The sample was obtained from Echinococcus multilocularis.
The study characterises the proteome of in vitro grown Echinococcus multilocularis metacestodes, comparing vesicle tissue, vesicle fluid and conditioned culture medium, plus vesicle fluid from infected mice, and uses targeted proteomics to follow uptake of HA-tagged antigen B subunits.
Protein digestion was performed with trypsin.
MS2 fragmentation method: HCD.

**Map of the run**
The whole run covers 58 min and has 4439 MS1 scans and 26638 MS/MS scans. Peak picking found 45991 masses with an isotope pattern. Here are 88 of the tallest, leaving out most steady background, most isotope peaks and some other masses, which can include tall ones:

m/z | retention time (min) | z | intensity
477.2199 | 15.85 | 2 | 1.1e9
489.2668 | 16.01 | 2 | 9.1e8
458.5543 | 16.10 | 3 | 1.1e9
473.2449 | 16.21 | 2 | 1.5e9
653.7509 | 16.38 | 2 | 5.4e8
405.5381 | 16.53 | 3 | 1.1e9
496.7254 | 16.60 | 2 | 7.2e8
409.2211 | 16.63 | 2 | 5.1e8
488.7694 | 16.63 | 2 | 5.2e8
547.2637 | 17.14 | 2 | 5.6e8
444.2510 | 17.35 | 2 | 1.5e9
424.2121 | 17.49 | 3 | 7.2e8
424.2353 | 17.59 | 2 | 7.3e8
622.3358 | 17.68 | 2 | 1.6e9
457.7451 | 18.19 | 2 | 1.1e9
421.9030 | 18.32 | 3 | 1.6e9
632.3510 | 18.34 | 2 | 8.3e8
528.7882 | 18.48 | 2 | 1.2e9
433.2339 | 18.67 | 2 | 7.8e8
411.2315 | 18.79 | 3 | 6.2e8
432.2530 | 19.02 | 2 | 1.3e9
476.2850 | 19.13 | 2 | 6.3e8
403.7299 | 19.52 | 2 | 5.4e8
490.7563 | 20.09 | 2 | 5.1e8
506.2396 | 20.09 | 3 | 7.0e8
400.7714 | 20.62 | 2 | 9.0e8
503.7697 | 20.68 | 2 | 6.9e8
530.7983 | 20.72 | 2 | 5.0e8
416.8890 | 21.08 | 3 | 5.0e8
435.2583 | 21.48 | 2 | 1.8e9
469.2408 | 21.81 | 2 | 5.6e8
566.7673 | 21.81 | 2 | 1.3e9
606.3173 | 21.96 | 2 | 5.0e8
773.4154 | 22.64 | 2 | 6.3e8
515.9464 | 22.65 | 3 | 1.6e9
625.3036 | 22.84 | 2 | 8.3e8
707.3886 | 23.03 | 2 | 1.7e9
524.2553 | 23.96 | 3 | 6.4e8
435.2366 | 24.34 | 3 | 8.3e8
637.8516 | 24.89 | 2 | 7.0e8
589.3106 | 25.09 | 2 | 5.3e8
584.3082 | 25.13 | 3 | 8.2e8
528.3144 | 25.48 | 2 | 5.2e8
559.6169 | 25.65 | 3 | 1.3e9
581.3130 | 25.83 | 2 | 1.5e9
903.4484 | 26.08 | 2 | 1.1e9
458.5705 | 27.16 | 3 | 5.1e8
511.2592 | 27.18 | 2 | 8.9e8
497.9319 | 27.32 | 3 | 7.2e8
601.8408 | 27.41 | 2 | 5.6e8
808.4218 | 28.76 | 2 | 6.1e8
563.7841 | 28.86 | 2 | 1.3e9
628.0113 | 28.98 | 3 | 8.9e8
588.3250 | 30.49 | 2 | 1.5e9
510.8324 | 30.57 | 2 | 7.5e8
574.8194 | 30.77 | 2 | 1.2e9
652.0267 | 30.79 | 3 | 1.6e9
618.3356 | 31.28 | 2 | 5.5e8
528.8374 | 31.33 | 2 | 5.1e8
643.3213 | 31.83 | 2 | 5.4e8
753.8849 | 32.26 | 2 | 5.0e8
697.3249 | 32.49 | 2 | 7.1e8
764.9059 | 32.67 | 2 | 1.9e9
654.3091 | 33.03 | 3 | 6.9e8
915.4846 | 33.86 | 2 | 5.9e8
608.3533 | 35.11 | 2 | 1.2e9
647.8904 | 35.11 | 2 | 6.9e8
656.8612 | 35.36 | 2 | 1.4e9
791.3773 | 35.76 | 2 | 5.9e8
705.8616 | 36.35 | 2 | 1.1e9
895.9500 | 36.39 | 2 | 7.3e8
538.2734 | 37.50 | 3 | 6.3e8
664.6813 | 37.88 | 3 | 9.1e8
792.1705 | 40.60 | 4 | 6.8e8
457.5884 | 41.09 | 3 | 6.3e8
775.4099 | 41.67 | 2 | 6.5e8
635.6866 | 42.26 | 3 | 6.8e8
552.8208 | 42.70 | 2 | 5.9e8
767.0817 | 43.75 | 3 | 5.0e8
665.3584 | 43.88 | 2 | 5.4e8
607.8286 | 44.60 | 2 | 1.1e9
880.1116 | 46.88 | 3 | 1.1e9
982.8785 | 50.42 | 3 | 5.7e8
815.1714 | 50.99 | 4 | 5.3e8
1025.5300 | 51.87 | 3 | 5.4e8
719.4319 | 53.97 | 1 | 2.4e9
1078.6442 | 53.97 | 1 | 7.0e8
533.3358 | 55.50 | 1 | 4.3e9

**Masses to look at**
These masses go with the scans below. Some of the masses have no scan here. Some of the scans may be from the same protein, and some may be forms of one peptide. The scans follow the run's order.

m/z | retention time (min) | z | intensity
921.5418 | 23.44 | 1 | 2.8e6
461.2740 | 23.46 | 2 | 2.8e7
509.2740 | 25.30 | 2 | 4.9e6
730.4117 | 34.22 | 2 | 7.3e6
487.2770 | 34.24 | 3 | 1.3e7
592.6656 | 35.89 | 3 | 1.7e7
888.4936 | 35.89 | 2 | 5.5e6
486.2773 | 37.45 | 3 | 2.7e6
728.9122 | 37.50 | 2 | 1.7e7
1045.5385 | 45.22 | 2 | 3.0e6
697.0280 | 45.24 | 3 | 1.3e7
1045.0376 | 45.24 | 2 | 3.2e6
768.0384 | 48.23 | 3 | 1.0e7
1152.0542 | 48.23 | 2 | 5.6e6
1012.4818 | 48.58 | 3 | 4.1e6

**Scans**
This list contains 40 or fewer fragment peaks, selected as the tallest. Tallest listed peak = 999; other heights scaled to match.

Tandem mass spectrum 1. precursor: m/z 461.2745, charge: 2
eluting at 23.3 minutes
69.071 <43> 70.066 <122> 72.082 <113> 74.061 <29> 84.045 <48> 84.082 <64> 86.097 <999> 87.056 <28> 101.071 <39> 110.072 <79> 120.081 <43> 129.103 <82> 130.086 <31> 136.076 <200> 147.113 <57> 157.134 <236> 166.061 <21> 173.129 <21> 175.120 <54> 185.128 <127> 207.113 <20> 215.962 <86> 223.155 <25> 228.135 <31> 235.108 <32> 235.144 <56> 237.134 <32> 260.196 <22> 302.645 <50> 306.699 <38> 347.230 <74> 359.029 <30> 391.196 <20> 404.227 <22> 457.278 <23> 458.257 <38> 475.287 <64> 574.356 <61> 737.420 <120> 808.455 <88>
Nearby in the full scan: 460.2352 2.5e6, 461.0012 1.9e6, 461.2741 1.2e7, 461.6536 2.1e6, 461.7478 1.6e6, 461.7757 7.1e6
Assignment: IAYVQSLK
Posterior probability: 99%
Could also be: n/a
Annotation: 72.082 is imm(V) | 84.045 is imm(Q-NH3) | 84.082 is imm(K-NH3) | 86.097 is imm(L/I) | 101.071 is imm(Q) | 129.103 is y(1)-H2O | 130.086 is y(1)-NH3 | 136.076 is imm(Y) | 147.113 is y(1) | 157.134 is a(2) | 185.128 is b(2) | 207.113 is int(AY-CO) | 228.135 is int(VQ) | 235.108 is int(AY) | 260.196 is y(2) | 347.230 is y(3) | 391.196 is int(YVQ) | 457.278 is y(4)-H2O | 458.257 is y(4)-NH3 | 475.287 is y(4) | 574.356 is y(5) | 737.420 is y(6) | 808.455 is y(7)

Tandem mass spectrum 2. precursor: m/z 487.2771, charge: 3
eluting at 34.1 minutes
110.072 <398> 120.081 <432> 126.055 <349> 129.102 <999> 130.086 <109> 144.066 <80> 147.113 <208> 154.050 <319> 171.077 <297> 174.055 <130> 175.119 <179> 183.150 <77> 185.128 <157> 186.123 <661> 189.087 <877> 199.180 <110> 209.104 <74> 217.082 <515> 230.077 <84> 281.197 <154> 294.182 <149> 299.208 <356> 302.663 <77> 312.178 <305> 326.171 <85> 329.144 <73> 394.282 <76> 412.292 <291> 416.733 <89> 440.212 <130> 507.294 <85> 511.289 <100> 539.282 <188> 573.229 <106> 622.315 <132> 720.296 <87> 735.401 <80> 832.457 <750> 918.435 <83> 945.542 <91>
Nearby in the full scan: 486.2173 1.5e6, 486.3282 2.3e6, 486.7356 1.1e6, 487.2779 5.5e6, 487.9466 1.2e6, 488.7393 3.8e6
Assignment: SEIGKIPLDNVFK
Posterior probability: 99%
Could also be: n/a
Annotation: 120.081 is imm(F) | 129.102 is y(1)-H2O | 130.086 is y(1)-NH3 | 147.113 is y(1) | 189.087 is a(2) | 217.082 is b(2) | 294.182 is y(2) | 299.208 is int(IGK) | 326.171 is int(PLD) | 329.144 is int(DNV) | 412.292 is int(IGKI) | 416.733 is y(7)++ | 440.212 is int(PLDN) | 507.294 is y(4) | 539.282 is int(PLDNV) | 622.315 is y(5) | 735.401 is y(6) | 832.457 is y(7) | 945.542 is y(8)

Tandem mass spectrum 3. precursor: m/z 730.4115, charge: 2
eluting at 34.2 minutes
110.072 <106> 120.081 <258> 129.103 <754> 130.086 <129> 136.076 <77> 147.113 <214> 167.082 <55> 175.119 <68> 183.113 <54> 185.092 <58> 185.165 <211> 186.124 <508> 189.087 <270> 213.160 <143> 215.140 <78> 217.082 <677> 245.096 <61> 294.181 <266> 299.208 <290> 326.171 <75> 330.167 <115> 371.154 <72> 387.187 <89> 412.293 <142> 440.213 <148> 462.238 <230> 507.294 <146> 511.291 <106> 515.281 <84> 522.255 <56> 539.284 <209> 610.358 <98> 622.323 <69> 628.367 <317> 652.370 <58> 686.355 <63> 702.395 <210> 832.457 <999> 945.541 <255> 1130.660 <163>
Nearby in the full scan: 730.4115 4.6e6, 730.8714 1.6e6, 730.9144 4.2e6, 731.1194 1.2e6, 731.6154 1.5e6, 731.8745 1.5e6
The same neutral mass as scan 2, at another charge and at about the same time. Recurring here: that scan's b(2), y(1), y(2), y(4), y(5), y(7) and y(8).
Assignment: SEIGKIPLDNVFK
Posterior probability: 99%
Could also be: n/a
Annotation: 120.081 is imm(F) | 129.103 is y(1)-H2O | 130.086 is y(1)-NH3 | 147.113 is y(1) | 186.124 is int(GK) | 189.087 is a(2) | 217.082 is b(2) | 294.181 is y(2) | 299.208 is int(IGK) | 326.171 is int(PLD) | 330.167 is b(3) | 387.187 is b(4) | 412.293 is int(IGKI) | 440.213 is int(PLDN) | 507.294 is y(4) | 515.281 is b(5) | 539.284 is int(PLDNV) | 610.358 is b(6)-H2O | 622.323 is y(5) | 628.367 is b(6) | 686.355 is int(PLDNVF) | 832.457 is y(7) | 945.541 is y(8) | 1130.660 is y(10)

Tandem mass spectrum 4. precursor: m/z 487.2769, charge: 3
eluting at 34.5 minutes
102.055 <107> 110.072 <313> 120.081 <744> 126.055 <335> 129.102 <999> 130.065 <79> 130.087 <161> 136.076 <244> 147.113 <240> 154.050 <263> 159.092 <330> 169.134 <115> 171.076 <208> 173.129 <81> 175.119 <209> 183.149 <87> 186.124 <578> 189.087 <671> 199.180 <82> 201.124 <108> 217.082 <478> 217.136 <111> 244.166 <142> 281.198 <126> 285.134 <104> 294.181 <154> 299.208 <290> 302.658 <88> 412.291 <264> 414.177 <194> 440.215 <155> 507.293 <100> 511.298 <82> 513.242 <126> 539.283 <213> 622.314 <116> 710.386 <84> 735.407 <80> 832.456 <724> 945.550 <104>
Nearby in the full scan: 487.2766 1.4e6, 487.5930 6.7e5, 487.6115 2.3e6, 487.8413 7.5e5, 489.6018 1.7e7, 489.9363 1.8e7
The same neutral mass as scan 3, at another charge and at about the same time. Recurring here: that scan's b(2), y(1), y(2), y(4), y(5) and y(7).
Assignment: SEIGKIPLDNVFK
Posterior probability: 99%
Could also be: n/a
Annotation: 102.055 is imm(E) | 120.081 is imm(F) | 129.102 is y(1)-H2O | 130.087 is y(1)-NH3 | 147.113 is y(1) | 189.087 is a(2) | 217.082 is b(2) | 294.181 is y(2) | 299.208 is int(IGK) | 302.658 is y(5)-H2O++ | 412.291 is int(IGKI) | 440.215 is int(PLDN) | 507.293 is y(4) | 539.283 is int(PLDNV) | 622.314 is y(5) | 735.407 is y(6) | 832.456 is y(7)

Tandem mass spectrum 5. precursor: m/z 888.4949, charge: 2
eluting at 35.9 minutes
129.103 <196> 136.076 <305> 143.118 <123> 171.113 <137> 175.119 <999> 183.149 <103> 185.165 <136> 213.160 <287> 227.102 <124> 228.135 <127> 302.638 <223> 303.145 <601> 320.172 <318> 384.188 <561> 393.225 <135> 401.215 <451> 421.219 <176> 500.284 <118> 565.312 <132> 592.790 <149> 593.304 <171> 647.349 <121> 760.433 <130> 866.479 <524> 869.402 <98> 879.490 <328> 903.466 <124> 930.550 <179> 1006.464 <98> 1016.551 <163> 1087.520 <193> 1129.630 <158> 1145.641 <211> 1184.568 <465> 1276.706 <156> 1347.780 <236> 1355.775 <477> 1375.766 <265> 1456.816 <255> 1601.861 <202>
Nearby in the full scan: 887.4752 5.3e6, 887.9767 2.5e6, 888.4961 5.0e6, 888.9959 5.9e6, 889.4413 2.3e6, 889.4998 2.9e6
Assignment: YRTPINTGILFVPER
Posterior probability: 99%
Could also be: n/a
Annotation: 136.076 is imm(Y) | 143.118 is int(GI-CO) | 171.113 is int(GI) | 175.119 is y(1) | 227.102 is int(PE) | 228.135 is int(IN) | 303.145 is b(2)-NH3 | 320.172 is b(2) | 384.188 is y(3)-NH3 | 393.225 is a(3) | 401.215 is y(3) | 421.219 is b(3) | 500.284 is y(4) | 565.312 is b(10)++ | 647.349 is y(5) | 760.433 is y(6) | 879.490 is prec-H2O++ | 903.466 is b(8) | 930.550 is y(8) | 1016.551 is b(9) | 1129.630 is b(10) | 1145.641 is y(10) | 1276.706 is b(11) | 1347.780 is a(12) | 1355.775 is y(12) | 1375.766 is b(12) | 1456.816 is y(13) | 1601.861 is b(14)

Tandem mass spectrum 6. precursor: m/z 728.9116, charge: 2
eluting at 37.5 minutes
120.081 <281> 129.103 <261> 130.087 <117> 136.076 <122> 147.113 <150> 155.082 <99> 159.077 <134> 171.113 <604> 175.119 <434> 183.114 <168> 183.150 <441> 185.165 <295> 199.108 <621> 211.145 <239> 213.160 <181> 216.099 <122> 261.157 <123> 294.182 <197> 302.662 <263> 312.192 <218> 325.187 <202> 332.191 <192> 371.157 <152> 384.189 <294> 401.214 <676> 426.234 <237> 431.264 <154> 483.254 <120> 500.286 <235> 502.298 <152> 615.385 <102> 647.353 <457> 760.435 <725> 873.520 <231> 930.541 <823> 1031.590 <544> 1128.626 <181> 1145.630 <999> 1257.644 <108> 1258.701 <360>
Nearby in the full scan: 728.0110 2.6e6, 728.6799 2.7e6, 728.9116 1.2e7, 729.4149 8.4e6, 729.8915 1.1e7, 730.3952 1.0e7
Compared with scan 5, the neutral mass is about 319.17 Da lighter. Shared peaks include scan 5's y(1), y(3), y(4), y(5), y(6), y(8) and y(10).
Assignment: TPINTGILFVPER
Posterior probability: 99%
Could also be: n/a
Annotation: 120.081 is imm(F) | 171.113 is a(2) | 175.119 is y(1) | 183.150 is int(PI-CO) | 199.108 is b(2) | 211.145 is int(PI) | 216.099 is int(NT) | 294.182 is b(3)-H2O | 312.192 is b(3) | 325.187 is int(PIN) | 384.189 is y(3)-NH3 | 401.214 is y(3) | 426.234 is b(4) | 483.254 is y(4)-NH3 | 500.286 is y(4) | 647.353 is y(5) | 760.435 is y(6) | 873.520 is y(7) | 930.541 is y(8) | 1031.590 is y(9) | 1145.630 is y(10)
Probably co-isolated: TGTDLENLIAVANK [z=2] - 147.113 is y(1) | 159.077 is b(2) | 261.157 is y(2) | 332.191 is y(3) | 431.264 is y(4) | 502.298 is y(5) | 615.385 is y(6)

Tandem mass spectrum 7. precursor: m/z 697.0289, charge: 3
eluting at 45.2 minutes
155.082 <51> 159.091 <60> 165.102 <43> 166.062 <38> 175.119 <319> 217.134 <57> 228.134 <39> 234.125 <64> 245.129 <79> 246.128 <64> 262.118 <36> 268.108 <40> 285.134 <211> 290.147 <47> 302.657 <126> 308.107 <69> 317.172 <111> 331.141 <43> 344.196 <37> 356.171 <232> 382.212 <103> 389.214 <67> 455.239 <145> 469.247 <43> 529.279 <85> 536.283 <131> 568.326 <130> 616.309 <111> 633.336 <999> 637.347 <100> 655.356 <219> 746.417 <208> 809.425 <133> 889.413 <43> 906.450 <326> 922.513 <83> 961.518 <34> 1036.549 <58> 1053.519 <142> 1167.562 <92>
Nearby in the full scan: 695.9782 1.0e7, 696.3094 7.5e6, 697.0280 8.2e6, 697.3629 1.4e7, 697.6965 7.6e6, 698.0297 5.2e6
Assignment: FHAVLSPGLNFC[Carbamidomethyl]IPFVDR
Posterior probability: 99%
Could also be: n/a
Annotation: 155.082 is int(PG) | 175.119 is y(1) | 217.134 is int(PF-CO) | 228.134 is int(LN) | 234.125 is int(NF-CO) | 245.129 is int(PF) | 262.118 is int(NF) | 285.134 is b(2) | 290.147 is y(2) | 308.107 is int(FC[Carbamidomethyl]) | 317.172 is y(5)++ | 344.196 is int(PFV) | 356.171 is b(3) | 382.212 is int(PGLN) | 389.214 is y(3) | 455.239 is b(4) | 529.279 is int(PGLNF) | 536.283 is y(4) | 568.326 is b(5) | 616.309 is y(5)-NH3 | 633.336 is y(5) | 637.347 is b(6)-H2O | 655.356 is b(6) | 746.417 is y(6) | 809.425 is b(8) | 906.450 is y(7) | 922.513 is b(9) | 1036.549 is b(10) | 1053.519 is y(8) | 1167.562 is y(9)

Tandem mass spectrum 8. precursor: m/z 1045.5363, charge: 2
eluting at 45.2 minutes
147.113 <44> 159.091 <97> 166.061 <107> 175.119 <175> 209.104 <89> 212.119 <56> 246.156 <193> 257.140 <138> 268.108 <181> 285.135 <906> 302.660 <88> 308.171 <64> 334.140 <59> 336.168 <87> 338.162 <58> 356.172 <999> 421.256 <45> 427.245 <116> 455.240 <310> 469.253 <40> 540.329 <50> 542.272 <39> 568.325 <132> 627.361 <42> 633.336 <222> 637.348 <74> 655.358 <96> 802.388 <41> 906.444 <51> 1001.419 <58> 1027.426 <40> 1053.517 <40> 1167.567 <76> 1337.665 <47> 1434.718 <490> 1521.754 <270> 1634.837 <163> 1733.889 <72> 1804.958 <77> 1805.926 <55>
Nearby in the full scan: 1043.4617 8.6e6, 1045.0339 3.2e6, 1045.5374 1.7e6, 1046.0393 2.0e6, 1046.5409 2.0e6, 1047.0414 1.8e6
Assignment: FHAVLSPGLNFC[Carbamidomethyl]IPFVDR with an M+1 precursor
Posterior probability: 99%
Could also be: n/a
Annotation: 175.119 is y(1) | 209.104 is int(HA) | 257.140 is a(2) | 285.135 is b(2) | 308.171 is int(HAV) | 338.162 is b(3)-H2O | 356.172 is b(3) | 421.256 is int(HAVL) | 427.245 is a(4) | 455.240 is b(4) | 540.329 is a(5) | 568.325 is b(5) | 627.361 is a(6) | 633.336 is y(5) | 637.348 is b(6)-H2O | 655.358 is b(6) | 906.444 is y(7) | 1053.517 is y(8) | 1167.567 is y(9) | 1337.665 is y(11) | 1434.718 is y(12) | 1521.754 is y(13) | 1634.837 is y(14) | 1733.889 is y(15) | 1804.958 is y(16)

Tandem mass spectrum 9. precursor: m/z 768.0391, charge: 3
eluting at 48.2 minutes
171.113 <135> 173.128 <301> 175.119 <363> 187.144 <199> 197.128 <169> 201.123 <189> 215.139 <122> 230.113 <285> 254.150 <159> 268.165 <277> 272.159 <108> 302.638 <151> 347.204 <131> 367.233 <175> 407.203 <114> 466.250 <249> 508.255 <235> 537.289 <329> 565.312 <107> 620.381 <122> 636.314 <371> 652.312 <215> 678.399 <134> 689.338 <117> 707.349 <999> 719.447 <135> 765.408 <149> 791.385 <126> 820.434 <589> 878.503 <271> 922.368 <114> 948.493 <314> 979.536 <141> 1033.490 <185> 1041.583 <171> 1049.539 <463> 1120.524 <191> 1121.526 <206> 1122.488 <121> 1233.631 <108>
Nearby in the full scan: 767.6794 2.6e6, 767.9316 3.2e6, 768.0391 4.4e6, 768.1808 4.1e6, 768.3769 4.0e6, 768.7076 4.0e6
Assignment: ASYGVEDAEFAITQLAQTTMR
Posterior probability: 90%
Could also be: n/a
Annotation: 175.119 is y(1) | 187.144 is int(IT-CO) | 197.128 is int(IT-H2O) | 215.139 is int(IT) | 230.113 is int(TQ) | 407.203 is y(3) | 508.255 is y(4) | 636.314 is y(5) | 689.338 is y(6)-H2O | 707.349 is y(6) | 820.434 is y(7) | 948.493 is y(8) | 1049.539 is y(9)
Probably co-isolated: TVPVAVPGVVFLSGGQSELDATR [z=3] - 201.123 is b(2) | 347.204 is y(3) | 791.385 is y(7) | 1033.490 is y(10) | 1120.524 is y(11)

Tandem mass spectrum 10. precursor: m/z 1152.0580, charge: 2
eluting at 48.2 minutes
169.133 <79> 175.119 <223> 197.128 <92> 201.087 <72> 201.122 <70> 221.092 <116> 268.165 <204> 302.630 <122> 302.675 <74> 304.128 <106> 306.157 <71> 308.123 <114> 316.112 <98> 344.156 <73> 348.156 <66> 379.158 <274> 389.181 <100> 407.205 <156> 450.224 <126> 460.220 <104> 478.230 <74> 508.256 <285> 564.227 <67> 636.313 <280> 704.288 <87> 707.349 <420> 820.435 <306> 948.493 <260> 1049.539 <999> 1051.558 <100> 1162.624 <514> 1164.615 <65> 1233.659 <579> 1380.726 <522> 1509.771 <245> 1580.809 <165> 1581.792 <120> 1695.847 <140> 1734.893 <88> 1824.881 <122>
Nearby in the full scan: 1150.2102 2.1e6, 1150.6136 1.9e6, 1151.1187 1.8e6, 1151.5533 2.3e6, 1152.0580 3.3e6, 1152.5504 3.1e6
Assignment: ASYGVEDAEFAITQLAQTTMR with an M+1 precursor
Posterior probability: 99%
Could also be: n/a
Annotation: 175.119 is y(1) | 201.087 is int(AE) | 221.092 is int(YG) | 304.128 is b(3)-H2O | 306.157 is y(2) | 308.123 is int(SYG) | 316.112 is int(EDA) | 348.156 is int(AEF) | 379.158 is b(4) | 407.205 is y(3) | 460.220 is b(5)-H2O | 478.230 is b(5) | 508.256 is y(4) | 636.313 is y(5) | 704.288 is b(7)-H2O | 707.349 is y(6) | 820.435 is y(7) | 948.493 is y(8) | 1049.539 is y(9) | 1162.624 is y(10) | 1233.659 is y(11) | 1380.726 is y(12) | 1509.771 is y(13) | 1580.809 is y(14) | 1695.847 is y(15) | 1824.881 is y(16)

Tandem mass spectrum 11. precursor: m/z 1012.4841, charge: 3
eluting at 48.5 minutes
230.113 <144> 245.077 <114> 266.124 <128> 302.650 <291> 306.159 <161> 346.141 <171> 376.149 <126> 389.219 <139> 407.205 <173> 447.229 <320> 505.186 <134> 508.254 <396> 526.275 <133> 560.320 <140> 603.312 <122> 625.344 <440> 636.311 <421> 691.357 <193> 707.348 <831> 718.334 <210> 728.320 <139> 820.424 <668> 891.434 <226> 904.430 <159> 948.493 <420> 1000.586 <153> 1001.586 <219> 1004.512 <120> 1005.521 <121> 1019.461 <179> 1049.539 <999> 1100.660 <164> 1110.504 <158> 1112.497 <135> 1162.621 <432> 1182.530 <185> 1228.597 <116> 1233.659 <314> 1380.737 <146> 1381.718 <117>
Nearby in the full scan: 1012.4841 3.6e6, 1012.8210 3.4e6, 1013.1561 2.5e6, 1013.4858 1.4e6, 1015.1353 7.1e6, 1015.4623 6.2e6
Against scan 9, this peptide measures about 733.34 Da heavier. The peaks in common include that scan's y(3), y(4), y(5), y(6), y(7), y(8) and y(9).
Assignment: VMDPYKASYGVEDAEFAITQLAQTTMR
Posterior probability: 99%
Could also be: n/a
Annotation: 230.113 is int(TQ) | 245.077 is int(ED) | 306.159 is y(2) | 346.141 is b(3) | 376.149 is int(DPY) | 389.219 is int(PYK) | 407.205 is y(3) | 508.254 is y(4) | 636.311 is y(5) | 707.348 is y(6) | 728.320 is b(13)++ | 820.424 is y(7) | 904.430 is y(16)-NH3++ | 948.493 is y(8) | 1049.539 is y(9) | 1112.497 is b(10) | 1162.621 is y(10) | 1233.659 is y(11) | 1380.737 is y(12)

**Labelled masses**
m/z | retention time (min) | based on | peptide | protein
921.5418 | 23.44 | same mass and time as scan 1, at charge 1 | IAYVQSLK | Stomatin protein 2 (A0A068YHZ2)
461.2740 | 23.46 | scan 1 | IAYVQSLK | Stomatin protein 2 (A0A068YHZ2)
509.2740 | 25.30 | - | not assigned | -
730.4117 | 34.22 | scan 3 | SEIGKIPLDNVFK | Stomatin protein 2 (A0A068YHZ2)
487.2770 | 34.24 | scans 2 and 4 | SEIGKIPLDNVFK | Stomatin protein 2 (A0A068YHZ2)
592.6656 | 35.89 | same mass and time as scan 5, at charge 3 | YRTPINTGILFVPER | Stomatin protein 2 (A0A068YHZ2)
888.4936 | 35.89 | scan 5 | YRTPINTGILFVPER | Stomatin protein 2 (A0A068YHZ2)
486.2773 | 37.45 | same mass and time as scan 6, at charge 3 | TPINTGILFVPER | Stomatin protein 2 (A0A068YHZ2)
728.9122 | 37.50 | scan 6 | TPINTGILFVPER | Stomatin protein 2 (A0A068YHZ2)
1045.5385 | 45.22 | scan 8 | FHAVLSPGLNFC[Carbamidomethyl]IPFVDR with an M+1 precursor | Stomatin protein 2 (A0A068YHZ2)
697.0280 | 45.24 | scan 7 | FHAVLSPGLNFC[Carbamidomethyl]IPFVDR | Stomatin protein 2 (A0A068YHZ2)
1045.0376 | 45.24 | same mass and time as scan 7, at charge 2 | FHAVLSPGLNFC[Carbamidomethyl]IPFVDR | Stomatin protein 2 (A0A068YHZ2)
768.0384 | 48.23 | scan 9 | ASYGVEDAEFAITQLAQTTMR | Stomatin protein 2 (A0A068YHZ2)
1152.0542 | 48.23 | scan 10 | ASYGVEDAEFAITQLAQTTMR with an M+1 precursor | Stomatin protein 2 (A0A068YHZ2)
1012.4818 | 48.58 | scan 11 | VMDPYKASYGVEDAEFAITQLAQTTMR | Stomatin protein 2 (A0A068YHZ2)

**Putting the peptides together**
- Scans 1, 2, 3, 4, 5, 6, 7, 8, 9, 10 and 11: 7 peptides of Stomatin protein 2 (EmuJ_000951400, A0A068YHZ2). These scans cover residues 23-37, 48-73 and 102-141 of its 345 residues.